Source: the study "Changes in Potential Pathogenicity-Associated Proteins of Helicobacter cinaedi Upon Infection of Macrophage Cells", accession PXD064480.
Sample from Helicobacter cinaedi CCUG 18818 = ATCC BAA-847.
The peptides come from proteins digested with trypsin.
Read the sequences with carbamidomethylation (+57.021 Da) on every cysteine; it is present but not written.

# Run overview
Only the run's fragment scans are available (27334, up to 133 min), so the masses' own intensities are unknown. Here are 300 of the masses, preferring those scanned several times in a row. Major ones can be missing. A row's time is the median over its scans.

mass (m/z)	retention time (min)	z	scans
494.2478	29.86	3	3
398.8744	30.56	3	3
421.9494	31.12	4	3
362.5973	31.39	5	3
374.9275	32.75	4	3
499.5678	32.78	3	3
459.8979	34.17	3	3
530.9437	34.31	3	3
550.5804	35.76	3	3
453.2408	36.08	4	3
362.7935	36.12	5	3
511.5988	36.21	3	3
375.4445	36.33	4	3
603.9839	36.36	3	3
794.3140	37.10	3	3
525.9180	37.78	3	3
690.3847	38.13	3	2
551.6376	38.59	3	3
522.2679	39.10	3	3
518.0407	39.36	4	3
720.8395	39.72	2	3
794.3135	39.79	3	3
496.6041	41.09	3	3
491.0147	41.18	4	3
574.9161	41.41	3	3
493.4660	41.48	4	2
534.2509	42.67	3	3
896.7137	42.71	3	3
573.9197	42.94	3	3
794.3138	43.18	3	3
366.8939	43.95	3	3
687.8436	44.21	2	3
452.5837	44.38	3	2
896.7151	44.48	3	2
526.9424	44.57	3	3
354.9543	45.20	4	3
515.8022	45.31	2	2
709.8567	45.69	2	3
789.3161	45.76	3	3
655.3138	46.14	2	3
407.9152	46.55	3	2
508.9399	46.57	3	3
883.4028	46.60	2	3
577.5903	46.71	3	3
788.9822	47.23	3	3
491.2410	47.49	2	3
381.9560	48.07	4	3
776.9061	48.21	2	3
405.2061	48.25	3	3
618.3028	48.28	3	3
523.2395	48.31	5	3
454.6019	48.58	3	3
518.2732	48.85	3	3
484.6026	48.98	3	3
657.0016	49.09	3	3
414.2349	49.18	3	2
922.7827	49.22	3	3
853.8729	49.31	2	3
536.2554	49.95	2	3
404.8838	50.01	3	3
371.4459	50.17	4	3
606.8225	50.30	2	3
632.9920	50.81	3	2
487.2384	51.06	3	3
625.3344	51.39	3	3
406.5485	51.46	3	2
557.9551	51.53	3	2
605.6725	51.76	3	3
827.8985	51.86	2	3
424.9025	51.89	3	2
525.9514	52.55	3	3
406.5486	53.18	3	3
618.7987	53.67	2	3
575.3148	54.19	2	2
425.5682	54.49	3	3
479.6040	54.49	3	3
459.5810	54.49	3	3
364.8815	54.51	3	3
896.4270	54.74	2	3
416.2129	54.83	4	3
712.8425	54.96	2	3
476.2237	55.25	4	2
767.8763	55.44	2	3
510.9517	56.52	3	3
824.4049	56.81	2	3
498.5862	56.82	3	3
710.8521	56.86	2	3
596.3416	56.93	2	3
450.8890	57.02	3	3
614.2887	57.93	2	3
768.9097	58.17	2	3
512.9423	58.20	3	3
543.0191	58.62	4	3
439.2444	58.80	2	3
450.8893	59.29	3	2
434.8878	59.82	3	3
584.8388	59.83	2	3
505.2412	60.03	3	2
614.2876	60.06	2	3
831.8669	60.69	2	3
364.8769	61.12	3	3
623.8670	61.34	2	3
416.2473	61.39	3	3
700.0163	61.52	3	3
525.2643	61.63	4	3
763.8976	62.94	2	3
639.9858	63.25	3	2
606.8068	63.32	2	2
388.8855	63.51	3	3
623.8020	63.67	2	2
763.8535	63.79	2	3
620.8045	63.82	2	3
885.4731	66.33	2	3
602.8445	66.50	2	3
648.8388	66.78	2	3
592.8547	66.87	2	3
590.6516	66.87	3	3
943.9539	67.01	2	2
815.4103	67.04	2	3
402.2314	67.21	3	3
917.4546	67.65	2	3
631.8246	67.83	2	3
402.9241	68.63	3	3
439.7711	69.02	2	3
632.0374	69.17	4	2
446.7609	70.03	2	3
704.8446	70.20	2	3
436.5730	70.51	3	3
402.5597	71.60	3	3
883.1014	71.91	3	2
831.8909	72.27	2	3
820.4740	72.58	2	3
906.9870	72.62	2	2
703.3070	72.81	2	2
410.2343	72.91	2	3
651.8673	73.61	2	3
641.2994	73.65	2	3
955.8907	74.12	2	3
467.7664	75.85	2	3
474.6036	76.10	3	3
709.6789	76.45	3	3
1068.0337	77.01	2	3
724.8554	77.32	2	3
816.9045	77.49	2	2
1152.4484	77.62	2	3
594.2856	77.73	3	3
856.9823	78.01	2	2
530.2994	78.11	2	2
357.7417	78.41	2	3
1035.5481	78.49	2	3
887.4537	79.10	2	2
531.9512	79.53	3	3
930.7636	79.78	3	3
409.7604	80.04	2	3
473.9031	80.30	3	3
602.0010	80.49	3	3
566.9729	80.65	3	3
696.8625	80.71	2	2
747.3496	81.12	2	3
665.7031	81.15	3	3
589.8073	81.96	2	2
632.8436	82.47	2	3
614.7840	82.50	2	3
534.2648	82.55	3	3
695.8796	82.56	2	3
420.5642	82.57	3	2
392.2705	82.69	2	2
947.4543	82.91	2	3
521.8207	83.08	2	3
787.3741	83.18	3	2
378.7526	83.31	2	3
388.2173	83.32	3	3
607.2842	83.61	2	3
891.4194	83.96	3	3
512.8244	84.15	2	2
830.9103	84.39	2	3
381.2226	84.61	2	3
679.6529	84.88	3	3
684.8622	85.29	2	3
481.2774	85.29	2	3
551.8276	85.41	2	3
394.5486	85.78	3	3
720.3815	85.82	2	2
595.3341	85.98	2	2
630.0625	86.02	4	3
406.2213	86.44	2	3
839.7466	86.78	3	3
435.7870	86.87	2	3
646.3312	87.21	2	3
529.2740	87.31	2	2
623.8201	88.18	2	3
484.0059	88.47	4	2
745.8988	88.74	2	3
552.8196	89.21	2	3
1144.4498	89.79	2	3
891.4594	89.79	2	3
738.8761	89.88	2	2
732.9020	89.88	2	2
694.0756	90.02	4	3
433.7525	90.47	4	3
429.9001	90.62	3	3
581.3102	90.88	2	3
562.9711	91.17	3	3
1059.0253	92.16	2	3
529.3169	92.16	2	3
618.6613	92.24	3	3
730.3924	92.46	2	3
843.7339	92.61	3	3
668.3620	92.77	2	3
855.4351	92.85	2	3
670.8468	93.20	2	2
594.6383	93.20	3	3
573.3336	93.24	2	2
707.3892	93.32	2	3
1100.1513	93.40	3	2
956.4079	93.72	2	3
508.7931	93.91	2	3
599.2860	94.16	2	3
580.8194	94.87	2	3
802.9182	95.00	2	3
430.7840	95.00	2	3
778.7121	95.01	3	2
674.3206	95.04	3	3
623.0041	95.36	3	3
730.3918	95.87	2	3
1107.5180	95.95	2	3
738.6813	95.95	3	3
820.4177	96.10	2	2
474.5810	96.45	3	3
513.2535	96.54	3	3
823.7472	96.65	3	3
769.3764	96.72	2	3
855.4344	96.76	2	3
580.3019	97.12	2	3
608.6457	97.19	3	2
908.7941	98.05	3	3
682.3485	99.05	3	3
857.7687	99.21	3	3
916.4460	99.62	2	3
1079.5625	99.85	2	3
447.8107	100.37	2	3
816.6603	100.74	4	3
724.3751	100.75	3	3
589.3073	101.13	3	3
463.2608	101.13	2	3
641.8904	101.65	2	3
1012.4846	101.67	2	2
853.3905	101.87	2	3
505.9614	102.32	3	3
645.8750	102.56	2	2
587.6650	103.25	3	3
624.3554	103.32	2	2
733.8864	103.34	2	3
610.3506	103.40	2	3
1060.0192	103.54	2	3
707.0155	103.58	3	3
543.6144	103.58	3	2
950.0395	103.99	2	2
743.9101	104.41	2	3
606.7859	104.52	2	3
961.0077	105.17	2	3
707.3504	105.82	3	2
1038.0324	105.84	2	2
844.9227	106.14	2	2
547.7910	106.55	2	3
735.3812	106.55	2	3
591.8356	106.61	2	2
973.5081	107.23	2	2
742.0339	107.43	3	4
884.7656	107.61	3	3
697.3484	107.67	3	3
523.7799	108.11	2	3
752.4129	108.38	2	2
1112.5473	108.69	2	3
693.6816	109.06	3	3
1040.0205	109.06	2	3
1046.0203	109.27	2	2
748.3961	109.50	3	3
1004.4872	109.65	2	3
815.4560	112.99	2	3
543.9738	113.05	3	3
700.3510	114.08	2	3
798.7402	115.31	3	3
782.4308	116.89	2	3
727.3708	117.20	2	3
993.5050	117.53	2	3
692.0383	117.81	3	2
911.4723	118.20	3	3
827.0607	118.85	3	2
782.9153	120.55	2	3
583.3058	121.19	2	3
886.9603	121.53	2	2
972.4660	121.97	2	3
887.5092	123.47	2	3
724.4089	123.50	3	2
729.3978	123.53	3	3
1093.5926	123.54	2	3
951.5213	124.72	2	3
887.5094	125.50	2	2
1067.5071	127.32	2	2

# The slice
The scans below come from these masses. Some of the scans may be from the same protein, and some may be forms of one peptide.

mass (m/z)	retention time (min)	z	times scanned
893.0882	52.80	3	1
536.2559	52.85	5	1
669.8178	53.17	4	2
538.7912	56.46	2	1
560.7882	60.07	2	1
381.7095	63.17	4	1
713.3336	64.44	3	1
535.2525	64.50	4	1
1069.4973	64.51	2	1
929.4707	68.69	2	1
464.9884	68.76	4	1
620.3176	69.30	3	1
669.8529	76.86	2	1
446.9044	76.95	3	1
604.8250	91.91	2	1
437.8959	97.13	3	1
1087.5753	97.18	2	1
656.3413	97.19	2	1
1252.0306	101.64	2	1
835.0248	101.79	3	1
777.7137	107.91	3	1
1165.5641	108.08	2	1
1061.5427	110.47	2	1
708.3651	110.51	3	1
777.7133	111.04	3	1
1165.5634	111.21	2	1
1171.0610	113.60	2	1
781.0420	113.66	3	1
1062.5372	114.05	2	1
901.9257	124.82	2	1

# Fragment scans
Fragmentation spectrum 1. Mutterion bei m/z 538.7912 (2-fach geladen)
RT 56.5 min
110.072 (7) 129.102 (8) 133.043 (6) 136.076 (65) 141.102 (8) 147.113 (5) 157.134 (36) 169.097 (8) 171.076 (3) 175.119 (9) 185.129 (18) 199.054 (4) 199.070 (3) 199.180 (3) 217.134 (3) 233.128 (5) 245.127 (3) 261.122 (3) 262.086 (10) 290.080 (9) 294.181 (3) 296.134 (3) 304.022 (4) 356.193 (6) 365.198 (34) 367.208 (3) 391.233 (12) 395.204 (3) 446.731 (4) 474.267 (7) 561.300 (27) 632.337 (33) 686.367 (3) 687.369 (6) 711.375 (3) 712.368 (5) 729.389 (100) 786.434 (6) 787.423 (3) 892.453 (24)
First choice: AIYPASGIER [confident, 99%]
Source protein: Imidazoleglycerol-phosphate dehydratase (hisB, A0AAI8MQ64)
Matched peaks: [(136.08, "imm Y"), (141.10, "internal PA-28"), (157.13, "a2"), (169.10, "internal PA"), (175.12, "y1"), (185.13, "b2"), (233.13, "internal YP-28"), (261.12, "internal YP"), (356.19, "y7-18(2+)"), (365.20, "y7(2+)"), (446.73, "y8(2+)"), (474.27, "y4"), (561.30, "y5"), (632.34, "y6"), (711.38, "y7-18"), (712.37, "y7-17"), (729.39, "y7"), (892.45, "y8")]

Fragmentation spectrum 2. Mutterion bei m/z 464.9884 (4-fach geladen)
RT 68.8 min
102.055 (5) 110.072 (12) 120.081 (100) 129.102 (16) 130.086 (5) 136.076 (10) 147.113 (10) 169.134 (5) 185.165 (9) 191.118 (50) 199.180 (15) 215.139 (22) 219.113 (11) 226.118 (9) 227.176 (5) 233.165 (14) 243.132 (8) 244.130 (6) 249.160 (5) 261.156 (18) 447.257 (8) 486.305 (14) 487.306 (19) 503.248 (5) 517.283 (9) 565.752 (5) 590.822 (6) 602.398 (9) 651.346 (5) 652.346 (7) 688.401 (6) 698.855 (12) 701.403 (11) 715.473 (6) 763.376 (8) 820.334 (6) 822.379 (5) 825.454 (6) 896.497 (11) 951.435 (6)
First choice: AFIESEFHAHIQSVNK [confident, 99%]
Source protein: Phosphoheptose isomerase (gmhA, A0AAI8MLJ5)
Matched peaks: [(102.06, "imm E"), (110.07, "imm H"), (120.08, "imm F"), (129.10, "y1-18"), (130.09, "y1-17"), (147.11, "y1"), (191.12, "a2"), (219.11, "b2"), (244.13, "y2-17"), (261.16, "y2"), (447.26, "y4"), (517.28, "y9(2+)"), (590.82, "y10(2+)"), (688.40, "y6"), (698.86, "y12(2+)"), (763.38, "y13(2+)"), (825.45, "y7"), (896.50, "y8")]

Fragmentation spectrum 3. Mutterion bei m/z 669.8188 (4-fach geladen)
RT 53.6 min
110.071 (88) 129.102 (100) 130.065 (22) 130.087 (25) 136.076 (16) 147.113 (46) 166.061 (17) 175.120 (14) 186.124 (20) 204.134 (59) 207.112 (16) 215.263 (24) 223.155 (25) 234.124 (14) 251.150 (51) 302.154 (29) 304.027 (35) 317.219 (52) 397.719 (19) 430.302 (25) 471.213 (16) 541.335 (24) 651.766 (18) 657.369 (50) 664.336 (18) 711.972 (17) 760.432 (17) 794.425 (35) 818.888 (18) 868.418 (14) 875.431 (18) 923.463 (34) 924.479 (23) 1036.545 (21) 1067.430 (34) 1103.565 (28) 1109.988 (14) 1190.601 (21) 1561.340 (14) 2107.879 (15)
First choice: LHCKGDTEVDGHHSVEDCGILLGK [confident, 99%]
Source protein: Imidazoleglycerol-phosphate dehydratase (hisB, A0AAI8MQ64)
Matched peaks: [(110.07, "imm H"), (129.10, "y1-18"), (130.09, "y1-17"), (147.11, "y1"), (186.12, "y2-18"), (204.13, "y2"), (223.16, "a2"), (251.15, "b2"), (317.22, "y3"), (430.30, "y4"), (471.21, "b8(2+)"), (664.34, "y12(2+)"), (711.97, "b19(3+)"), (760.43, "y7"), (818.89, "y15(2+)"), (868.42, "y16(2+)"), (1067.43, "b19(2+)"), (1103.57, "y10"), (1190.60, "y11")]

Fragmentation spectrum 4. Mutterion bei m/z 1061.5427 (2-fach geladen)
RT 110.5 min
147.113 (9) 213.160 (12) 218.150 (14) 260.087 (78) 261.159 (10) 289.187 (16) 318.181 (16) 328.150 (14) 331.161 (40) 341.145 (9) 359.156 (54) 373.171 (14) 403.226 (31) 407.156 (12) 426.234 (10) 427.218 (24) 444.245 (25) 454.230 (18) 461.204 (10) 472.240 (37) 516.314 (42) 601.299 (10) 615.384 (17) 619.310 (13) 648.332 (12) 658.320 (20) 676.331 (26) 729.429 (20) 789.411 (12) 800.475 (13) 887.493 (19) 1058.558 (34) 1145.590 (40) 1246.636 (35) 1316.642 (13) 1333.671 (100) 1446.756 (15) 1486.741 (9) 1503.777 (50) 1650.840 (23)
First choice: SGDVLFGISTSGNSANVLNAAK [confident, 99%]
Source protein: Phosphoheptose isomerase (gmhA, A0AAI8MLJ5)
Matched peaks: [(147.11, "y1"), (213.16, "internal VL"), (218.15, "y2"), (260.09, "b3"), (261.16, "internal LF"), (289.19, "y3"), (318.18, "internal LFG"), (331.16, "a4"), (341.15, "b4-18"), (359.16, "b4"), (403.23, "y4"), (444.25, "a5"), (454.23, "b5-18"), (472.24, "b5"), (516.31, "y5"), (601.30, "b6-18"), (615.38, "y6"), (619.31, "b6"), (648.33, "a7"), (658.32, "b7-18"), (676.33, "b7"), (729.43, "y7"), (789.41, "b8"), (887.49, "y9"), (1058.56, "y11"), (1145.59, "y12"), (1246.64, "y13"), (1316.64, "y14-17"), (1333.67, "y14"), (1446.76, "y15"), (1486.74, "y16-17"), (1503.78, "y16"), (1650.84, "y17")]

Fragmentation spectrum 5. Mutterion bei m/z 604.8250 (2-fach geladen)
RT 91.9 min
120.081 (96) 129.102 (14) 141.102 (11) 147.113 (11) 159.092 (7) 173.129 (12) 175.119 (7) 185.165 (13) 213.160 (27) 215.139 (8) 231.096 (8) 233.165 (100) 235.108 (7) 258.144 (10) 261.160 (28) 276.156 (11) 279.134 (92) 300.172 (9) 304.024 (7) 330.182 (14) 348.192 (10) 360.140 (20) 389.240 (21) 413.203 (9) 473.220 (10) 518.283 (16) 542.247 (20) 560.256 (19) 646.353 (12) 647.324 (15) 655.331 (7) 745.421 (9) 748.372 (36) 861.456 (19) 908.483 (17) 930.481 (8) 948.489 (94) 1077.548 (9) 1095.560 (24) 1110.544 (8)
First choice: IFSLTEEIEK [confident, 99%]
Source protein: Phosphoheptose isomerase (gmhA, A0AAI8MLJ5)
Matched peaks: [(120.08, "imm F"), (129.10, "y1-18"), (147.11, "y1"), (215.14, "internal LT"), (231.10, "internal TE"), (233.17, "a2"), (235.11, "internal FS"), (258.14, "y2-18"), (261.16, "b2"), (276.16, "y2"), (330.18, "b3-18"), (348.19, "b3"), (360.14, "internal TEE"), (389.24, "y3"), (518.28, "y4"), (647.32, "y5"), (748.37, "y6"), (861.46, "y7"), (930.48, "y8-18"), (948.49, "y8"), (1077.55, "y9-18"), (1095.56, "y9")]

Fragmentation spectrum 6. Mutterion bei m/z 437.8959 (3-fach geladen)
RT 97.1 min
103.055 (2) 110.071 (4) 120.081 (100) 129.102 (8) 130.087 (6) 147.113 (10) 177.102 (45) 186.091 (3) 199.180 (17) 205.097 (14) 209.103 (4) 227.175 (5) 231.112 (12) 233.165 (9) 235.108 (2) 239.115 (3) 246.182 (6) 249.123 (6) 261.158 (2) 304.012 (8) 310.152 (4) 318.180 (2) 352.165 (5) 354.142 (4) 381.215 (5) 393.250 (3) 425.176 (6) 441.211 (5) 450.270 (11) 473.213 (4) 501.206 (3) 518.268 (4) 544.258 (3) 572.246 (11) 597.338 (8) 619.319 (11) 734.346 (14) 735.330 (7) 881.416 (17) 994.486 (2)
First choice: GFLLFDTHAYK [confident, 99%]
Source protein: Imidazoleglycerol-phosphate dehydratase (hisB, A0AAI8MQ64)
Matched peaks: [(110.07, "imm H"), (120.08, "imm F"), (129.10, "y1-18"), (130.09, "y1-17"), (147.11, "y1"), (177.10, "a2"), (199.18, "internal LL-28"), (205.10, "b2"), (209.10, "internal HA"), (227.18, "internal LL"), (233.17, "internal FL-28"), (235.11, "internal AY"), (239.12, "internal TH"), (261.16, "internal FL"), (310.15, "internal THA"), (318.18, "b3"), (354.14, "internal DTH"), (381.22, "y3"), (425.18, "internal DTHA"), (441.21, "y7(2+)"), (473.21, "internal THAY"), (501.21, "internal FDTH"), (518.27, "y4"), (619.32, "y5"), (734.35, "y6"), (881.42, "y7")]

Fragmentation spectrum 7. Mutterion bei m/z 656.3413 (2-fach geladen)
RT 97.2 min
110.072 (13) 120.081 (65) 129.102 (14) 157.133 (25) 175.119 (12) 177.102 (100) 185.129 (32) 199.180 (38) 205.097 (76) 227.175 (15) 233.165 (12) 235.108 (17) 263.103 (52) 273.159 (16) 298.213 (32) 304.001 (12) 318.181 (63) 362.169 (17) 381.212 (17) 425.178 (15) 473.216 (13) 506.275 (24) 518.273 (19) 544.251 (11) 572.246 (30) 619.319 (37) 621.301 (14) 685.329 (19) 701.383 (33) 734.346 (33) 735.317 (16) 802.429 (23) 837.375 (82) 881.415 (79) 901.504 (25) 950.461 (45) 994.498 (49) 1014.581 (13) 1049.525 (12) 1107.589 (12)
The same neutral mass as scan 6, at another charge and at about the same time. The peaks in common include scan 6's b2, b3, y3, y4, y5, y6 and y7.
First choice: GFLLFDTHAYK [confident, 99%]
Source protein: Imidazoleglycerol-phosphate dehydratase (hisB, A0AAI8MQ64)
Matched peaks: [(110.07, "imm H"), (120.08, "imm F"), (129.10, "y1-18"), (177.10, "a2"), (199.18, "internal LL-28"), (205.10, "b2"), (227.18, "internal LL"), (235.11, "internal AY"), (263.10, "internal FD"), (318.18, "b3"), (381.21, "y3"), (425.18, "internal DTHA"), (473.22, "internal THAY"), (518.27, "y4"), (619.32, "y5"), (734.35, "y6"), (881.42, "y7"), (994.50, "y8"), (1107.59, "y9")]
Apparently also in the isolation window: AILIVTPSQLEK (2+), giving b2 185.13, b3 298.21, y6 701.38, y7 802.43, y8 901.50, y9 1014.58

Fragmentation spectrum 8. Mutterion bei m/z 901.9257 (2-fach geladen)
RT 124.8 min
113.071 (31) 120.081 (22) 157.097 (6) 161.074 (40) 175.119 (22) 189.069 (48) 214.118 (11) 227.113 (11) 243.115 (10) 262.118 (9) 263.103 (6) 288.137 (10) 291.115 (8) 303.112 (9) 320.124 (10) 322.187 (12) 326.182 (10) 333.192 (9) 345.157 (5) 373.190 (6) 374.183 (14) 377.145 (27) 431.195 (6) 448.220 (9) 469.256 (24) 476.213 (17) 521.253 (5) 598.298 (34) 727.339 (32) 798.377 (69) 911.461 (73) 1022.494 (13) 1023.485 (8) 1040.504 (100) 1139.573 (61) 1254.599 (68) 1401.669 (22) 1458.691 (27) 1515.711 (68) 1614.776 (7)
First choice: GMVGGFDVELAEEFFR [confident, 99%]
Source protein: Imidazoleglycerol-phosphate dehydratase (hisB, A0AAI8MQ64)
Matched peaks: [(120.08, "imm F"), (157.10, "internal VG"), (161.07, "a2"), (175.12, "y1"), (189.07, "b2"), (214.12, "internal VGG"), (262.12, "internal GGF"), (263.10, "internal FD"), (288.14, "b3"), (320.12, "internal GFD"), (322.19, "y2"), (345.16, "b4"), (377.15, "internal GGFD"), (469.26, "y3"), (598.30, "y4"), (727.34, "y5"), (798.38, "y6"), (911.46, "y7"), (1022.49, "y8-18"), (1023.49, "y8-17"), (1040.50, "y8"), (1139.57, "y9"), (1254.60, "y10"), (1401.67, "y11"), (1458.69, "y12"), (1515.71, "y13"), (1614.78, "y14")]

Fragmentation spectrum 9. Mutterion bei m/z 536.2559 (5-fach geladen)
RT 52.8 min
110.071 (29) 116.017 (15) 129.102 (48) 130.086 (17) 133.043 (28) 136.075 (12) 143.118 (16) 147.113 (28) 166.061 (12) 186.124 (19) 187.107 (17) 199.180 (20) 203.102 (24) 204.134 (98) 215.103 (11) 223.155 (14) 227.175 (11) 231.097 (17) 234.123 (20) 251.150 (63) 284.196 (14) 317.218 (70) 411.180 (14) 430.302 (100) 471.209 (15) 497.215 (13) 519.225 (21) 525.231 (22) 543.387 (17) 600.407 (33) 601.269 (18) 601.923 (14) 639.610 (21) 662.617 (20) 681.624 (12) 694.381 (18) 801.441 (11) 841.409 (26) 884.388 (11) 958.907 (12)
First choice: LHCKGDTEVDGHHSVEDCGILLGK at M+1 [confident, 99%]
Source protein: Imidazoleglycerol-phosphate dehydratase (hisB, A0AAI8MQ64)
Matched peaks: [(110.07, "imm H"), (129.10, "y1-18"), (130.09, "y1-17"), (133.04, "imm C(cam)"), (147.11, "y1"), (186.12, "y2-18"), (187.11, "y2-17"), (199.18, "internal IL-28"), (203.10, "internal TE-28"), (204.13, "y2"), (215.10, "internal VD"), (223.16, "a2"), (227.18, "internal IL"), (231.10, "internal TE"), (251.15, "b2"), (284.20, "internal GIL"), (317.22, "y3"), (411.18, "b3"), (430.30, "y4"), (471.21, "b8(2+)"), (525.23, "b14(3+)"), (543.39, "y5"), (600.41, "y6"), (601.27, "b16(3+)"), (639.61, "b17(3+)"), (958.91, "b17(2+)")]

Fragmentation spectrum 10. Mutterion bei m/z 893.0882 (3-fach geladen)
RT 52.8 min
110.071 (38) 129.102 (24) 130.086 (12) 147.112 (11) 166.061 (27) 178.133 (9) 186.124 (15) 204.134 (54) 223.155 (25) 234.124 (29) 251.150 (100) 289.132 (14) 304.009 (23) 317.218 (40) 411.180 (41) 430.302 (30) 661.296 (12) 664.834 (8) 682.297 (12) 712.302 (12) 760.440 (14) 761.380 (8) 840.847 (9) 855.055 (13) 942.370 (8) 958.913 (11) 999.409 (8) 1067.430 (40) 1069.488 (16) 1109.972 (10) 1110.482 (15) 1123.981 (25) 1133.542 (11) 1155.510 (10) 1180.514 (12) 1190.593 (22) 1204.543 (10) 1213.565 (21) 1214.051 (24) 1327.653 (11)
First choice: LHCKGDTEVDGHHSVEDCGILLGK at M+1 [confident, 99%]
Source protein: Imidazoleglycerol-phosphate dehydratase (hisB, A0AAI8MQ64)
Matched peaks: [(110.07, "imm H"), (129.10, "y1-18"), (130.09, "y1-17"), (147.11, "y1"), (186.12, "y2-18"), (204.13, "y2"), (223.16, "a2"), (251.15, "b2"), (289.13, "internal CK"), (317.22, "y3"), (411.18, "b3"), (430.30, "y4"), (760.44, "y7"), (761.38, "y14(2+)"), (855.06, "y23(3+)"), (958.91, "b17(2+)"), (1067.43, "b19(2+)"), (1069.49, "y20(2+)"), (1123.98, "b20(2+)"), (1133.54, "y21(2+)"), (1155.51, "b10"), (1180.51, "b21(2+)"), (1190.59, "y11"), (1204.54, "y22-18(2+)"), (1213.57, "y22(2+)"), (1327.65, "y12")]

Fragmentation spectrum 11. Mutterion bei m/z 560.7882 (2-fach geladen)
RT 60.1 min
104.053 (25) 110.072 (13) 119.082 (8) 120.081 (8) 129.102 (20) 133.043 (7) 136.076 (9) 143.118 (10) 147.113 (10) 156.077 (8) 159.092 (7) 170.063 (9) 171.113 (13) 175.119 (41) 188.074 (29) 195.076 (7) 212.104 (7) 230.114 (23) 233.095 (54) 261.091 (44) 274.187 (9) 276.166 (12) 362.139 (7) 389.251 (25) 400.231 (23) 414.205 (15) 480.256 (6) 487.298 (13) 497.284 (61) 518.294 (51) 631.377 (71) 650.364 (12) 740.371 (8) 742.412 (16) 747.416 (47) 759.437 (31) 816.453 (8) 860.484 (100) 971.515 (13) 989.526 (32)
First choice: METQIELTR [confident, 99%]
Source protein: Imidazoleglycerol-phosphate dehydratase (hisB, A0AAI8MQ64)
Matched peaks: [(104.05, "imm M"), (175.12, "y1"), (212.10, "internal TQ-18"), (230.11, "internal TQ"), (233.10, "a2"), (261.09, "b2"), (276.17, "y2"), (362.14, "b3"), (389.25, "y3"), (518.29, "y4"), (631.38, "y5"), (742.41, "y6-17"), (759.44, "y6"), (860.48, "y7"), (971.52, "y8-18"), (989.53, "y8")]

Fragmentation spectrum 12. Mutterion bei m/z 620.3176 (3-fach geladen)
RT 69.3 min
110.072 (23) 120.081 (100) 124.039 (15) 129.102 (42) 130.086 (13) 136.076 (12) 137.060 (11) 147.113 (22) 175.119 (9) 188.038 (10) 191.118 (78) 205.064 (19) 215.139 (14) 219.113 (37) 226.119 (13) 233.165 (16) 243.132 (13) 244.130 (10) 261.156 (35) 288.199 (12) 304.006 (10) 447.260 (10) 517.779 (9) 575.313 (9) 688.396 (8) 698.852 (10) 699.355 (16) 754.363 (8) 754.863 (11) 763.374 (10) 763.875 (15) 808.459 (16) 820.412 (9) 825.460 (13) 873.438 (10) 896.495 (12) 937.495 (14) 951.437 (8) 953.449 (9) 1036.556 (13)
First choice: AFIESEFHAHIQSVNK at M+2 [confident, 99%]
Source protein: Phosphoheptose isomerase (gmhA, A0AAI8MLJ5)
Matched peaks: [(110.07, "imm H"), (120.08, "imm F"), (129.10, "y1-18"), (130.09, "y1-17"), (147.11, "y1"), (191.12, "a2"), (215.14, "internal IE-28"), (219.11, "b2"), (243.13, "internal IE"), (244.13, "y2-17"), (261.16, "y2"), (447.26, "y4"), (575.31, "y5"), (688.40, "y6"), (698.85, "y12(2+)"), (699.36, "y12(2+) isotope"), (754.36, "y13-18(2+)"), (754.86, "y13-17(2+)"), (763.37, "y13(2+)"), (763.88, "y13(2+) isotope"), (825.46, "y7"), (896.50, "y8")]

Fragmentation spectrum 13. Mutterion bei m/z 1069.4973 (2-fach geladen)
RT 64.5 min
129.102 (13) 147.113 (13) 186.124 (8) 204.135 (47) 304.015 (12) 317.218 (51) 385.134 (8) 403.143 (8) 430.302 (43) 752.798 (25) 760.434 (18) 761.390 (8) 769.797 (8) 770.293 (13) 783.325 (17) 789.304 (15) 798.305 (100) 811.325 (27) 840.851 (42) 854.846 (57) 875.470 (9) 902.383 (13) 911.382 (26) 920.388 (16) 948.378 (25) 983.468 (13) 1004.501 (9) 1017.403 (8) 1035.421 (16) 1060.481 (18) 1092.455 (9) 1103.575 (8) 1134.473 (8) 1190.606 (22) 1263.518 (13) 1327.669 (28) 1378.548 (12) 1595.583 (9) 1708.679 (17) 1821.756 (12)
Against scan 3, the neutral mass is about 538.27 Da lighter. Shared peaks include that scan's y1, y2, y3, y4, y7, y10 and y11. Moved by the same mass, divided by the ion's charge: that scan's b19(2+) to 798.31 (b15(2+) here).
First choice: GDTEVDGHHSVEDCGILLGK [confident, 99%]
Source protein: Imidazoleglycerol-phosphate dehydratase (hisB, A0AAI8MQ64)
Matched peaks: [(129.10, "y1-18"), (147.11, "y1"), (186.12, "y2-18"), (204.14, "y2"), (317.22, "y3"), (385.13, "b4-18"), (403.14, "b4"), (430.30, "y4"), (760.43, "y7"), (761.39, "y14(2+)"), (769.80, "b14(2+)"), (770.29, "b14(2+) isotope"), (783.33, "a8"), (789.30, "b15-18(2+)"), (798.31, "b15(2+)"), (811.33, "b8"), (854.85, "b16(2+)"), (875.47, "y8"), (902.38, "b17-18(2+)"), (911.38, "b17(2+)"), (920.39, "a9"), (948.38, "b9"), (983.47, "y18(2+)"), (1004.50, "y9"), (1017.40, "b10-18"), (1035.42, "b10"), (1060.48, "parent-18(2+)"), (1103.58, "y10"), (1134.47, "b11"), (1190.61, "y11"), (1263.52, "b12"), (1327.67, "y12"), (1378.55, "b13"), (1595.58, "b15"), (1708.68, "b16"), (1821.76, "b17")]

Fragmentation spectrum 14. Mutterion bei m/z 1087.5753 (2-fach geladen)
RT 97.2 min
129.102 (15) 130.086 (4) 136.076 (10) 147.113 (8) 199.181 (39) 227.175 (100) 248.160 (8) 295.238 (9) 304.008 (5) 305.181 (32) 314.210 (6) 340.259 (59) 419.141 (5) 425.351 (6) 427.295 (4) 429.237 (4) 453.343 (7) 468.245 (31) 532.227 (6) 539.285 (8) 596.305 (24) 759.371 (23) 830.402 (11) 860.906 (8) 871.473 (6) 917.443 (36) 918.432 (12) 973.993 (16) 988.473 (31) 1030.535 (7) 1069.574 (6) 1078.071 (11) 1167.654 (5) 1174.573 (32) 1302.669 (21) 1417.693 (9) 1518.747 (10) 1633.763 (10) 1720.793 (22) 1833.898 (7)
First choice: no reliable match

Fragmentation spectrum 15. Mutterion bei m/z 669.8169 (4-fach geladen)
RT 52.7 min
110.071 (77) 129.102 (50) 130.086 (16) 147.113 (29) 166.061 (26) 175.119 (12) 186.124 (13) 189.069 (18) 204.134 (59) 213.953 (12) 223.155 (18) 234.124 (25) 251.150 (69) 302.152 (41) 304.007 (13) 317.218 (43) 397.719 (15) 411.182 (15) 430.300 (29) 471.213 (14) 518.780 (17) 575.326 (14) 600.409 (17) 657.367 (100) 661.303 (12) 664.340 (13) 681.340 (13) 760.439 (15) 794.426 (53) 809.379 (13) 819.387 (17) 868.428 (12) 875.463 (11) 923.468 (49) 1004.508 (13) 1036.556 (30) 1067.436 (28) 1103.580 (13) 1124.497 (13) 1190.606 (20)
Same precursor as scan 3. Recurring here: scan 3's y2, y3, y4, y7, y10, y11, y12(2+) and y16(2+).
First choice: LHCKGDTEVDGHHSVEDCGILLGK [confident, 99%]
Source protein: Imidazoleglycerol-phosphate dehydratase (hisB, A0AAI8MQ64)
Matched peaks: [(110.07, "imm H"), (129.10, "y1-18"), (130.09, "y1-17"), (147.11, "y1"), (186.12, "y2-18"), (204.13, "y2"), (223.16, "a2"), (251.15, "b2"), (317.22, "y3"), (411.18, "b3"), (430.30, "y4"), (471.21, "b8(2+)"), (600.41, "y6"), (664.34, "y12(2+)"), (760.44, "y7"), (809.38, "y22(3+)"), (868.43, "y16(2+)"), (875.46, "y8"), (1004.51, "y9"), (1067.44, "b19(2+)"), (1103.58, "y10"), (1190.61, "y11")]

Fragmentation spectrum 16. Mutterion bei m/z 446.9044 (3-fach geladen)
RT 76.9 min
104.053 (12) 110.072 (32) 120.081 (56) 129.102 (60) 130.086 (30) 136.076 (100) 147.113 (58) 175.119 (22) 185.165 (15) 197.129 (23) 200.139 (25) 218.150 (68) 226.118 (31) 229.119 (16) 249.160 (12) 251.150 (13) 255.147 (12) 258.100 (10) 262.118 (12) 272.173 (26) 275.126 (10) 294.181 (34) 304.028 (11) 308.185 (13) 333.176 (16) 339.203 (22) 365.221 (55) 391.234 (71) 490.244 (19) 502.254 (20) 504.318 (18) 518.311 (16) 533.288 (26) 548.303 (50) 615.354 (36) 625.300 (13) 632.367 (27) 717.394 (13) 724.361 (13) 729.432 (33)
First choice: NLHHIVEAMFK [confident, 99%]
Source protein: Imidazoleglycerol-phosphate dehydratase (hisB, A0AAI8MQ64)
Matched peaks: [(104.05, "imm M"), (110.07, "imm H"), (120.08, "imm F"), (129.10, "y1-18"), (130.09, "y1-17"), (147.11, "y1"), (200.14, "a2"), (294.18, "y2"), (502.25, "b4"), (625.30, "y5"), (724.36, "y6")]

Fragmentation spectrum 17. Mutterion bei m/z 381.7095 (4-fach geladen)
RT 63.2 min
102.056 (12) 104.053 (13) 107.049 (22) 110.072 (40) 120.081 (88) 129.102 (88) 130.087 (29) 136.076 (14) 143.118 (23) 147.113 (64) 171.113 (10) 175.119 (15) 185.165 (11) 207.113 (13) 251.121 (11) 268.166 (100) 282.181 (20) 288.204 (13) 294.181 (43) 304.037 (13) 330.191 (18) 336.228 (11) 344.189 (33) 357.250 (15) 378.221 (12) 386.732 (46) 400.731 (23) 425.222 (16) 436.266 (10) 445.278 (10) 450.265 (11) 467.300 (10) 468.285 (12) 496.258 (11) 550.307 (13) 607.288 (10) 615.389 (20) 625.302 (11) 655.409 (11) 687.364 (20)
Relative to scan 16, this peptide measures about 185.12 Da heavier. The peaks in common include that scan's y1, y2 and y5. Shifted by that mass: scan 16's b4 to 687.36 (b6 here).
First choice: GKNLHHIVEAMFK [confident, 99%]
Source protein: Imidazoleglycerol-phosphate dehydratase (hisB, A0AAI8MQ64)
Matched peaks: [(102.06, "imm E"), (104.05, "imm M"), (110.07, "imm H"), (120.08, "imm F"), (129.10, "y1-18"), (130.09, "y1-17"), (147.11, "y1"), (294.18, "y2"), (344.19, "b6(2+)"), (400.73, "b7(2+)"), (425.22, "y3"), (450.27, "b8(2+)"), (496.26, "y4"), (550.31, "b5"), (607.29, "y5-18"), (625.30, "y5"), (687.36, "b6")]

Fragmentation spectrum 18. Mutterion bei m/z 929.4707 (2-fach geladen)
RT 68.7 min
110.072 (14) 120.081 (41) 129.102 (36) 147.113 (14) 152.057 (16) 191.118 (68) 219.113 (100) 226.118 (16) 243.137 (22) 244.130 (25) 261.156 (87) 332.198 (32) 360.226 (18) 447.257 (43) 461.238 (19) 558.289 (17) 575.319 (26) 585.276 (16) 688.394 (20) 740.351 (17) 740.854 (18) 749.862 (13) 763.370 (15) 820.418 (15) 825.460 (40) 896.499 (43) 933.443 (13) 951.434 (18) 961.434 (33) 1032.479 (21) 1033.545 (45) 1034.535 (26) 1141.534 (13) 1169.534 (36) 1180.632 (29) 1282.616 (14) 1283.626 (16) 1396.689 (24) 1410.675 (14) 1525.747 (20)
First choice: AFIESEFHAHIQSVNK at M+1 [confident, 99%]
Source protein: Phosphoheptose isomerase (gmhA, A0AAI8MLJ5)
Matched peaks: [(110.07, "imm H"), (120.08, "imm F"), (129.10, "y1-18"), (147.11, "y1"), (191.12, "a2"), (219.11, "b2"), (244.13, "y2-17"), (261.16, "y2"), (332.20, "b3"), (360.23, "y3"), (447.26, "y4"), (461.24, "b4"), (558.29, "y5-17"), (575.32, "y5"), (585.28, "b10(2+)"), (688.39, "y6"), (740.35, "b13-18(2+)"), (740.85, "b13-17(2+)"), (763.37, "y13(2+)"), (825.46, "y7"), (896.50, "y8"), (933.44, "a8"), (961.43, "b8"), (1032.48, "b9"), (1033.55, "y9"), (1169.53, "b10"), (1180.63, "y10"), (1282.62, "b11"), (1283.63, "b11 isotope"), (1396.69, "y12"), (1410.68, "b12"), (1525.75, "y13")]

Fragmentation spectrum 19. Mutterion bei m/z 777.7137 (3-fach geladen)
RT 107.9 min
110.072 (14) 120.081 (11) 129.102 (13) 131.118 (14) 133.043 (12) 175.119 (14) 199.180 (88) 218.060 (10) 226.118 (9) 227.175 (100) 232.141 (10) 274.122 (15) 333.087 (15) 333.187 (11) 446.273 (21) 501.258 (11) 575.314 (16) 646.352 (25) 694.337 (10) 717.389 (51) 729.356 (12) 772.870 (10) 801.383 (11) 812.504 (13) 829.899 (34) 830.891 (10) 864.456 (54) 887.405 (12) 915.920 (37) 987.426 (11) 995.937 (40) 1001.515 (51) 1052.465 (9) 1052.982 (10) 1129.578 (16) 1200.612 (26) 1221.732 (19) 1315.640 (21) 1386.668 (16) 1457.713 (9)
First choice: ILICGN(deam)GGSAADAQHFAAELTGR at M+1 [probable, 90%]
Source protein: Phosphoheptose isomerase (gmhA, A0AAI8MLJ5)
Matched peaks: [(110.07, "imm H"), (120.08, "imm F"), (133.04, "imm C(cam)"), (175.12, "y1"), (199.18, "a2"), (218.06, "internal CG"), (227.18, "b2"), (232.14, "y2"), (274.12, "internal IC"), (333.09, "internal CGN(deam)"), (333.19, "y3"), (446.27, "y4"), (501.26, "y9(2+)"), (575.31, "y5"), (646.35, "y6"), (717.39, "y7"), (729.36, "b7"), (772.87, "y15(2+)"), (801.38, "y16(2+)"), (829.90, "y17(2+)"), (864.46, "y8"), (887.41, "y18(2+)"), (915.92, "y19(2+)"), (987.43, "y20-17(2+)"), (995.94, "y20(2+)"), (1001.52, "y9"), (1052.47, "y21(2+)"), (1129.58, "y10"), (1200.61, "y11"), (1315.64, "y12"), (1386.67, "y13"), (1457.71, "y14")]

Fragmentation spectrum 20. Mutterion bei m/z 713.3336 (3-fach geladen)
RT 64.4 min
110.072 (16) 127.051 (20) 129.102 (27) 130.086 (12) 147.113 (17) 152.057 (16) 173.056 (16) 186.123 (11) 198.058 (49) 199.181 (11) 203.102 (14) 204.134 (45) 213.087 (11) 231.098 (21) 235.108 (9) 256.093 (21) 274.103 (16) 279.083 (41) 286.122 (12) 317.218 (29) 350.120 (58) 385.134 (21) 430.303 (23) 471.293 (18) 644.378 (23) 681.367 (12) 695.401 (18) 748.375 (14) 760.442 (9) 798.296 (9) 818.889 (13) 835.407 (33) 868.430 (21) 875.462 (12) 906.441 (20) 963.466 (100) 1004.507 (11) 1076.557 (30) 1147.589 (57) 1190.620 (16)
The same neutral mass as scan 13, in a different charge state and at about the same time. Recurring here: that scan's y1, y2, y3, y4, y7, y8, y9 and y11.
First choice: GDTEVDGHHSVEDCGILLGK [confident, 99%]
Source protein: Imidazoleglycerol-phosphate dehydratase (hisB, A0AAI8MQ64)
Matched peaks: [(110.07, "imm H"), (129.10, "y1-18"), (130.09, "y1-17"), (147.11, "y1"), (173.06, "b2"), (186.12, "y2-18"), (204.13, "y2"), (256.09, "b3-18"), (274.10, "b3"), (317.22, "y3"), (385.13, "b4-18"), (430.30, "y4"), (760.44, "y7"), (798.30, "b15(2+)"), (818.89, "y15(2+)"), (868.43, "y16(2+)"), (875.46, "y8"), (1004.51, "y9"), (1190.62, "y11")]

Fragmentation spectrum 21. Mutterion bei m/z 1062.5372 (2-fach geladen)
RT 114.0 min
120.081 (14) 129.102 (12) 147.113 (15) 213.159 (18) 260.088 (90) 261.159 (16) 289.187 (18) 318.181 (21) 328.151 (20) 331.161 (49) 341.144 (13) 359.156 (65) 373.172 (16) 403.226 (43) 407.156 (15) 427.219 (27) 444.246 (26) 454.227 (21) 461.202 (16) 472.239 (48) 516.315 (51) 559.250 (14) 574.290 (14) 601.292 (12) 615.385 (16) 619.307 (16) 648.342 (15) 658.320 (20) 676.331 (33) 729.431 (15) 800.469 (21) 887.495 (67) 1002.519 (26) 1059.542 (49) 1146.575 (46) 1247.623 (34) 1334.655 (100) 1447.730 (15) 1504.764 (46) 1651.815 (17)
First choice: SGDVLFGISTSGN(deam)SANVLNAAK at M+1 [probable, 90%]
Source protein: Phosphoheptose isomerase (gmhA, A0AAI8MLJ5)
Matched peaks: [(120.08, "imm F"), (129.10, "y1-18"), (147.11, "y1"), (213.16, "internal VL"), (260.09, "b3"), (261.16, "internal LF"), (289.19, "y3"), (318.18, "internal LFG"), (331.16, "a4"), (341.14, "b4-18"), (359.16, "b4"), (403.23, "y4"), (444.25, "a5"), (454.23, "b5-18"), (472.24, "b5"), (516.32, "y5"), (601.29, "b6-18"), (615.39, "y6"), (619.31, "b6"), (658.32, "b7-18"), (676.33, "b7"), (729.43, "y7"), (800.47, "y8"), (887.50, "y9"), (1002.52, "y10"), (1059.54, "y11"), (1146.58, "y12"), (1247.62, "y13"), (1334.66, "y14"), (1447.73, "y15"), (1504.76, "y16"), (1651.82, "y17")]

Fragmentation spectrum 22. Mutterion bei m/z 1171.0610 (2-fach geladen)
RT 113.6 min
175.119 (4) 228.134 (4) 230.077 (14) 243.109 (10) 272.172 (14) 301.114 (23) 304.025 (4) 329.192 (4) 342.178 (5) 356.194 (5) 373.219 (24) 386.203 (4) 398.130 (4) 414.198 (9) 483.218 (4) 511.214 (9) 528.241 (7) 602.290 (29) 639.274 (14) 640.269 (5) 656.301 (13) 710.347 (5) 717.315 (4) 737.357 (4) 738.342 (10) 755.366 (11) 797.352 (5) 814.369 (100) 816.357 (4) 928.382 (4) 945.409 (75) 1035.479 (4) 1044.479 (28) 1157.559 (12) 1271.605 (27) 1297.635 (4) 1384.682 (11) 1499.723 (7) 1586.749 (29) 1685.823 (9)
First choice: DGGALNQVSDINLVMPDNDTPR [confident, 99%]
Source protein: Phosphoheptose isomerase (gmhA, A0AAI8MLJ5)
Matched peaks: [(175.12, "y1"), (228.13, "internal LN"), (230.08, "b3"), (243.11, "internal NQ"), (272.17, "y2"), (301.11, "b4"), (342.18, "internal NQV"), (356.19, "y3-17"), (373.22, "y3"), (386.20, "a5"), (414.20, "b5"), (511.21, "b6-17"), (528.24, "b6"), (602.29, "y5"), (639.27, "b7-17"), (656.30, "b7"), (717.32, "y6"), (737.36, "b8-18"), (738.34, "b8-17"), (755.37, "b8"), (814.37, "y7"), (928.38, "y8-17"), (945.41, "y8"), (1044.48, "y9"), (1157.56, "y10"), (1271.61, "y11"), (1297.64, "b13"), (1384.68, "y12"), (1499.72, "y13"), (1586.75, "y14"), (1685.82, "y15")]

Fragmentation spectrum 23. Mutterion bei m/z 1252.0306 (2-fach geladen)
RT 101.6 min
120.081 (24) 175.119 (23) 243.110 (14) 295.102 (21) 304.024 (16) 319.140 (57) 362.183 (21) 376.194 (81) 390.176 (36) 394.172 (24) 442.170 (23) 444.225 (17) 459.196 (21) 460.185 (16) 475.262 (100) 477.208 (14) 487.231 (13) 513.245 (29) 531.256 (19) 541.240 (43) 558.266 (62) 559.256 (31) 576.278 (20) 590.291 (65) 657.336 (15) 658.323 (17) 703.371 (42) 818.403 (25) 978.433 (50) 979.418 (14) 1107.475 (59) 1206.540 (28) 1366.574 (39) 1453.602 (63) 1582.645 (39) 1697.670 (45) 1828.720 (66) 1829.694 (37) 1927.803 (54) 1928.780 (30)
First choice: FGNASVVMDESCVECDIDVSNR [confident, 99%]
Source protein: Imidazoleglycerol-phosphate dehydratase (hisB, A0AAI8MQ64)
Matched peaks: [(120.08, "imm F"), (175.12, "y1"), (243.11, "internal GNA"), (319.14, "b3"), (362.18, "a4"), (376.19, "y3"), (390.18, "b4"), (459.20, "b5-18"), (460.19, "b5-17"), (475.26, "y4"), (477.21, "b5"), (558.27, "b6-18"), (559.26, "b6-17"), (576.28, "b6"), (590.29, "y5"), (657.34, "b7-18"), (658.32, "b7-17"), (703.37, "y6"), (818.40, "y7"), (978.43, "y8"), (1107.48, "y9"), (1206.54, "y10"), (1366.57, "y11"), (1453.60, "y12"), (1582.65, "y13"), (1697.67, "y14"), (1828.72, "y15"), (1927.80, "y16")]

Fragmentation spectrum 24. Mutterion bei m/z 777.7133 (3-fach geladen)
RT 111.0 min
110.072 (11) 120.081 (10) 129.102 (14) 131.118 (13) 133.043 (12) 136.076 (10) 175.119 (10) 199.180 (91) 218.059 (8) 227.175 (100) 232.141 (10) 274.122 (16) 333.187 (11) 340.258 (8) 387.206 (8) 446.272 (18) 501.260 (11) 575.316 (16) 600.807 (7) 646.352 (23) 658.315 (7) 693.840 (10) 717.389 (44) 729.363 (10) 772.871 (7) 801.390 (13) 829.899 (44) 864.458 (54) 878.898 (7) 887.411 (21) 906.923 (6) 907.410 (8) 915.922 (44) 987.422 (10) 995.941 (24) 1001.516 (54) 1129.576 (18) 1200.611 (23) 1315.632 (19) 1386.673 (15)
First choice: ILICGN(deam)GGSAADAQHFAAELTGR at M+1 [probable, 90%]
Source protein: Phosphoheptose isomerase (gmhA, A0AAI8MLJ5)
Matched peaks: [(110.07, "imm H"), (120.08, "imm F"), (133.04, "imm C(cam)"), (175.12, "y1"), (199.18, "a2"), (218.06, "internal CG"), (227.18, "b2"), (232.14, "y2"), (274.12, "internal IC"), (333.19, "y3"), (340.26, "b3"), (387.21, "internal LIC"), (446.27, "y4"), (501.26, "y9(2+)"), (575.32, "y5"), (600.81, "y11(2+)"), (646.35, "y6"), (693.84, "y13(2+)"), (717.39, "y7"), (729.36, "b7"), (772.87, "y15(2+)"), (801.39, "y16(2+)"), (829.90, "y17(2+)"), (864.46, "y8"), (878.90, "y18-17(2+)"), (887.41, "y18(2+)"), (906.92, "y19-18(2+)"), (907.41, "y19-17(2+)"), (915.92, "y19(2+)"), (987.42, "y20-17(2+)"), (995.94, "y20(2+)"), (1001.52, "y9"), (1129.58, "y10"), (1200.61, "y11"), (1315.63, "y12"), (1386.67, "y13")]

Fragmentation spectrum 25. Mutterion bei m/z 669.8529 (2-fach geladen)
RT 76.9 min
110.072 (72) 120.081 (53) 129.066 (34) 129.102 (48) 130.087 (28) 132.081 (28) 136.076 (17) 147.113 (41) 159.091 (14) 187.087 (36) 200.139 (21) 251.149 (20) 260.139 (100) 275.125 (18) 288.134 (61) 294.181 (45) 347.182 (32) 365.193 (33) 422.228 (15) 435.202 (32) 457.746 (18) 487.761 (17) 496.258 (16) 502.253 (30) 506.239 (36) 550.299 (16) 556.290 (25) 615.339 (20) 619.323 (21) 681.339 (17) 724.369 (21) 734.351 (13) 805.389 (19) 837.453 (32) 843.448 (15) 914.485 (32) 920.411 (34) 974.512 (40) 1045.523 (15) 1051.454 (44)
Same neutral mass as scan 16, in a different charge state and at about the same time. Recurring here: that scan's b4, y1, y2 and y6.
First choice: NLHHIVEAMFK [confident, 99%]
Source protein: Imidazoleglycerol-phosphate dehydratase (hisB, A0AAI8MQ64)
Matched peaks: [(110.07, "imm H"), (120.08, "imm F"), (129.10, "y1-18"), (130.09, "y1-17"), (147.11, "y1"), (200.14, "a2"), (251.15, "internal LH"), (275.13, "internal HH"), (294.18, "y2"), (347.18, "b3-18"), (365.19, "b3"), (422.23, "b7(2+)"), (457.75, "b8(2+)"), (487.76, "y8(2+)"), (496.26, "y4"), (502.25, "b4"), (556.29, "y9(2+)"), (615.34, "b5"), (724.37, "y6"), (837.45, "y7"), (843.45, "b7"), (914.49, "b8"), (974.51, "y8"), (1045.52, "b9")]

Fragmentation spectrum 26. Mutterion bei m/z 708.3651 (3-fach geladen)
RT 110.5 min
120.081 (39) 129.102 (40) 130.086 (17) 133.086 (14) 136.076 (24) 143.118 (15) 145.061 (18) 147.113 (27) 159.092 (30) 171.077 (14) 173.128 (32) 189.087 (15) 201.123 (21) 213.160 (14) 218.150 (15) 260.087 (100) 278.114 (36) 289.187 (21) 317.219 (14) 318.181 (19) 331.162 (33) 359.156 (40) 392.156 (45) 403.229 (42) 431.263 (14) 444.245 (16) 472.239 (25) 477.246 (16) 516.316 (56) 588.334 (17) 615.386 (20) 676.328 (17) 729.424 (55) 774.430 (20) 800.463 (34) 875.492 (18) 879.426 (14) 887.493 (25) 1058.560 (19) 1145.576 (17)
First choice: SGDVLFGISTSGNSANVLNAAK at M+1 [confident, 99%]
Source protein: Phosphoheptose isomerase (gmhA, A0AAI8MLJ5)
Matched peaks: [(120.08, "imm F"), (129.10, "y1-18"), (130.09, "y1-17"), (145.06, "b2"), (147.11, "y1"), (171.08, "internal ST-18"), (189.09, "internal ST"), (201.12, "y2-17"), (213.16, "internal VL"), (218.15, "y2"), (260.09, "b3"), (289.19, "y3"), (318.18, "internal LFG"), (331.16, "a4"), (359.16, "b4"), (403.23, "y4"), (431.26, "internal LFGI"), (444.25, "y9(2+)"), (472.24, "b5"), (516.32, "y5"), (615.39, "y6"), (676.33, "b7"), (729.42, "y7"), (800.46, "y8"), (887.49, "y9"), (1058.56, "y11")]

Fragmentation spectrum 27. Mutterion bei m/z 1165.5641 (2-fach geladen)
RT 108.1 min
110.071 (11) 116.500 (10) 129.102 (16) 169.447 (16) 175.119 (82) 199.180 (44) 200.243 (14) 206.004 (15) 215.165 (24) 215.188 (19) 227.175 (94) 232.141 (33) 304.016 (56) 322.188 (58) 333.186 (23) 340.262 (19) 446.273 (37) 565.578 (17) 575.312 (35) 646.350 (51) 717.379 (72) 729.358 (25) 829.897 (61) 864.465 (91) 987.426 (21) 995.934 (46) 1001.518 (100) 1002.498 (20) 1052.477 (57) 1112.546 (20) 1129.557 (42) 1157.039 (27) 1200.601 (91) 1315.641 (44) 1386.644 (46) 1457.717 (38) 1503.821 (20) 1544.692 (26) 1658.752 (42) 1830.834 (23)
First choice: ILICGN(deam)GGSAADAQHFAAELTGR [probable, 95%]
Source protein: Phosphoheptose isomerase (gmhA, A0AAI8MLJ5)
Matched peaks: [(110.07, "imm H"), (175.12, "y1"), (199.18, "a2"), (227.18, "b2"), (232.14, "y2"), (333.19, "y3"), (340.26, "b3"), (446.27, "y4"), (575.31, "y5"), (646.35, "y6"), (717.38, "y7"), (729.36, "b7"), (829.90, "y17(2+)"), (864.47, "y8"), (987.43, "y20-17(2+)"), (995.93, "y20(2+)"), (1001.52, "y9"), (1052.48, "y21(2+)"), (1112.55, "y10-17"), (1129.56, "y10"), (1157.04, "parent-17(2+)"), (1200.60, "y11"), (1315.64, "y12"), (1457.72, "y14"), (1830.83, "y19")]

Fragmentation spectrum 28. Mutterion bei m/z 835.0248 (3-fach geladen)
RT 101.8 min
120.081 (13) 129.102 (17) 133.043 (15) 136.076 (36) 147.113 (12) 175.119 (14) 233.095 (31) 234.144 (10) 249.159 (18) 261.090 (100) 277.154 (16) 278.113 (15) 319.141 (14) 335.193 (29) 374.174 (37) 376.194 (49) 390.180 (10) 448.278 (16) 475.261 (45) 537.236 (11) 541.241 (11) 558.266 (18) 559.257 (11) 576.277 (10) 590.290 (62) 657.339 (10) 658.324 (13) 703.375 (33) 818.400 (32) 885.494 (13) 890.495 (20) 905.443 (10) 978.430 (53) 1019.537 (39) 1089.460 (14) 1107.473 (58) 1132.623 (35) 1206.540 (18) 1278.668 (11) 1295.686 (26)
The same neutral mass as scan 23, at another charge and at about the same time. The peaks in common include that scan's y3, y4, y5, y6, y7, y8, y9 and y10.
First choice: FGNASVVMDESCVECDIDVSNR [confident, 99%]
Source protein: Imidazoleglycerol-phosphate dehydratase (hisB, A0AAI8MQ64)
Matched peaks: [(120.08, "imm F"), (133.04, "imm C(cam)"), (175.12, "y1"), (319.14, "b3"), (376.19, "y3"), (390.18, "b4"), (475.26, "y4"), (558.27, "b6-18"), (576.28, "b6"), (590.29, "y5"), (657.34, "b7-18"), (658.32, "b7-17"), (703.38, "y6"), (818.40, "y7"), (978.43, "y8"), (1089.46, "y9-18"), (1107.47, "y9"), (1206.54, "y10")]

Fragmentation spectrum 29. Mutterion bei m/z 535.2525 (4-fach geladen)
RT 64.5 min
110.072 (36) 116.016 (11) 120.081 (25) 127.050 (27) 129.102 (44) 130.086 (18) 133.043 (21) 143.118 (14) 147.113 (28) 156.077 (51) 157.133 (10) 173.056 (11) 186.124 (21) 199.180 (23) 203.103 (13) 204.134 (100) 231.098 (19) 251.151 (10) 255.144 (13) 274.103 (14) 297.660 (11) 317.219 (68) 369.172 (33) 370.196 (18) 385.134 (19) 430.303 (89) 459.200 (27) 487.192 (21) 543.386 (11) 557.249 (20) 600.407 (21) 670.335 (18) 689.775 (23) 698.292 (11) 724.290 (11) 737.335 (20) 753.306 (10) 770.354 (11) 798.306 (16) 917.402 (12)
The same neutral mass as scan 13, in a different charge state and at about the same time. Shared peaks include scan 13's b15(2+), y1, y2, y3 and y4.
First choice: GDTEVDGHHSVEDCGILLGK [probable, 90%]
Source protein: Imidazoleglycerol-phosphate dehydratase (hisB, A0AAI8MQ64)
Matched peaks: [(110.07, "imm H"), (129.10, "y1-18"), (130.09, "y1-17"), (133.04, "imm C(cam)"), (147.11, "y1"), (173.06, "b2"), (186.12, "y2-18"), (203.10, "internal TE-28"), (204.13, "y2"), (231.10, "internal TE"), (274.10, "b3"), (317.22, "y3"), (385.13, "b4-18"), (430.30, "y4"), (543.39, "y5"), (600.41, "y6"), (689.78, "b13(2+)"), (798.31, "b15(2+)")]

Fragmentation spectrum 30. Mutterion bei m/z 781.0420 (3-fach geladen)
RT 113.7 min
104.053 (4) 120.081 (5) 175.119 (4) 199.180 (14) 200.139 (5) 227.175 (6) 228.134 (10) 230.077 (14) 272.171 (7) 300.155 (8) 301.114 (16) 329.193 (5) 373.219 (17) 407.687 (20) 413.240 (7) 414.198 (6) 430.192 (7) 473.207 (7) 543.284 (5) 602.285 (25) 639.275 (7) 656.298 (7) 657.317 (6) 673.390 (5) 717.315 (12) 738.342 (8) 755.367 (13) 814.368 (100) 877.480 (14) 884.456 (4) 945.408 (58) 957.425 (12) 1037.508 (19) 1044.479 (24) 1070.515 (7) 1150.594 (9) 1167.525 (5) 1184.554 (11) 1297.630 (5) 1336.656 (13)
The same neutral mass as scan 22, in a different charge state and at about the same time. Recurring here: that scan's y1, y2, y3, y5, y6, y7, y8 and y9.
First choice: DGGALNQVSDINLVMPDNDTPR [confident, 99%]
Source protein: Phosphoheptose isomerase (gmhA, A0AAI8MLJ5)
Matched peaks: [(104.05, "imm M"), (175.12, "y1"), (200.14, "internal LN-28"), (228.13, "internal LN"), (230.08, "b3"), (272.17, "y2"), (301.11, "b4"), (373.22, "y3"), (407.69, "y7(2+)"), (414.20, "b5"), (430.19, "internal QVSD"), (473.21, "y8(2+)"), (602.29, "y5"), (639.28, "b7-17"), (656.30, "b7"), (717.32, "y6"), (738.34, "b8-17"), (755.37, "b8"), (814.37, "y7"), (945.41, "y8"), (957.43, "b10"), (1044.48, "y9"), (1070.52, "b11"), (1167.53, "b12-17"), (1184.55, "b12"), (1297.63, "b13")]
Apparently also in the isolation window: LLGELCGFAQEVVK (2+), giving b2 227.18, b4 413.24, y6 673.39, y8 877.48, y9 1037.51, y10 1150.59, y12 1336.66

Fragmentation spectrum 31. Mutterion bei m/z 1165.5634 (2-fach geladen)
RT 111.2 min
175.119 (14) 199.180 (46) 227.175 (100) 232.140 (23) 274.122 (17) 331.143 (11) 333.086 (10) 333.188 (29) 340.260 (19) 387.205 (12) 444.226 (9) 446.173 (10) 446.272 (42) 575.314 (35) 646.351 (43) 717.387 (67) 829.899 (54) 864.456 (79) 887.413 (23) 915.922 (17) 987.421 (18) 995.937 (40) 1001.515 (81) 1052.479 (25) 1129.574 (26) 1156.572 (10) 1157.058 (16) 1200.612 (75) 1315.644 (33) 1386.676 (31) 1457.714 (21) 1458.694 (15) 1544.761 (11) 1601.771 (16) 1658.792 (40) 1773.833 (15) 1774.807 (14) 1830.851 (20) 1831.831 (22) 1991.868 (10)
Same precursor as scan 27, but 3 min later. Recurring here: that scan's y10, y11, y12, y14, y17(2+), y19, y20(2+) and y21(2+).
First choice: ILICGN(deam)GGSAADAQHFAAELTGR [confident, 99%]
Source protein: Phosphoheptose isomerase (gmhA, A0AAI8MLJ5)
Matched peaks: [(175.12, "y1"), (199.18, "a2"), (227.18, "b2"), (232.14, "y2"), (274.12, "internal IC"), (331.14, "internal ICG"), (333.09, "internal CGN(deam)"), (333.19, "y3"), (340.26, "b3"), (387.21, "internal LIC"), (444.23, "internal LICG"), (446.17, "internal ICGN(deam)"), (446.27, "y4"), (575.31, "y5"), (646.35, "y6"), (717.39, "y7"), (829.90, "y17(2+)"), (864.46, "y8"), (887.41, "y18(2+)"), (915.92, "y19(2+)"), (987.42, "y20-17(2+)"), (995.94, "y20(2+)"), (1001.52, "y9"), (1052.48, "y21(2+)"), (1129.57, "y10"), (1157.06, "parent-17(2+)"), (1200.61, "y11"), (1315.64, "y12"), (1386.68, "y13"), (1457.71, "y14"), (1601.77, "y16"), (1658.79, "y17"), (1830.85, "y19")]

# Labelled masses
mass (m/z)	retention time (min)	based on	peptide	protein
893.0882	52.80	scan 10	LHCKGDTEVDGHHSVEDCGILLGK at M+1	hisB
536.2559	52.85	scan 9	LHCKGDTEVDGHHSVEDCGILLGK at M+1	hisB
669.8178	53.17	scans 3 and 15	LHCKGDTEVDGHHSVEDCGILLGK	hisB
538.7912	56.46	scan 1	AIYPASGIER	hisB
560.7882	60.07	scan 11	METQIELTR	hisB
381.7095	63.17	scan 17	GKNLHHIVEAMFK	hisB
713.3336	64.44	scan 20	GDTEVDGHHSVEDCGILLGK	hisB
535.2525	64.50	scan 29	GDTEVDGHHSVEDCGILLGK	hisB
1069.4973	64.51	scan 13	GDTEVDGHHSVEDCGILLGK	hisB
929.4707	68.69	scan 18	AFIESEFHAHIQSVNK at M+1	gmhA
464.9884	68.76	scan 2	AFIESEFHAHIQSVNK	gmhA
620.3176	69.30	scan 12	AFIESEFHAHIQSVNK at M+2	gmhA
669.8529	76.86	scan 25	NLHHIVEAMFK	hisB
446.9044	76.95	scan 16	NLHHIVEAMFK	hisB
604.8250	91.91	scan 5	IFSLTEEIEK	gmhA
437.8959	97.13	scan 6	GFLLFDTHAYK	hisB
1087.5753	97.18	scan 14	not assigned	-
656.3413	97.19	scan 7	GFLLFDTHAYK	hisB
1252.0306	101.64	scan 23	FGNASVVMDESCVECDIDVSNR	hisB
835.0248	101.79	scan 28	FGNASVVMDESCVECDIDVSNR	hisB
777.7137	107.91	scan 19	ILICGN(deam)GGSAADAQHFAAELTGR at M+1	gmhA
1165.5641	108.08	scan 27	ILICGN(deam)GGSAADAQHFAAELTGR	gmhA
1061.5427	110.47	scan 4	SGDVLFGISTSGNSANVLNAAK	gmhA
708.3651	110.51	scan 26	SGDVLFGISTSGNSANVLNAAK at M+1	gmhA
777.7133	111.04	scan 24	ILICGN(deam)GGSAADAQHFAAELTGR at M+1	gmhA
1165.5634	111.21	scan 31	ILICGN(deam)GGSAADAQHFAAELTGR	gmhA
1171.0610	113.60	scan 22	DGGALNQVSDINLVMPDNDTPR	gmhA
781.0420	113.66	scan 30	DGGALNQVSDINLVMPDNDTPR	gmhA
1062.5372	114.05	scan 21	SGDVLFGISTSGN(deam)SANVLNAAK at M+1	gmhA
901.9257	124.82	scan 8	GMVGGFDVELAEEFFR	hisB

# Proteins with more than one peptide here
- Scans 1, 3, 6, 7, 8, 9, 10, 11, 13, 15, 16, 17, 20, 23, 25, 28 and 29: 9 peptides of Imidazoleglycerol-phosphate dehydratase (hisB, A0AAI8MQ64). These scans cover residues 1-9, 54-77, 82-124, 129-144 and 161-173 of its 198 residues.
- Scans 2, 4, 5, 12, 18, 19, 21, 22, 24, 26, 27, 30 and 31: 5 peptides of Phosphoheptose isomerase (gmhA, A0AAI8MLJ5). These scans cover residues 3-28, 43-65, 108-129 and 145-166 of its 189 residues.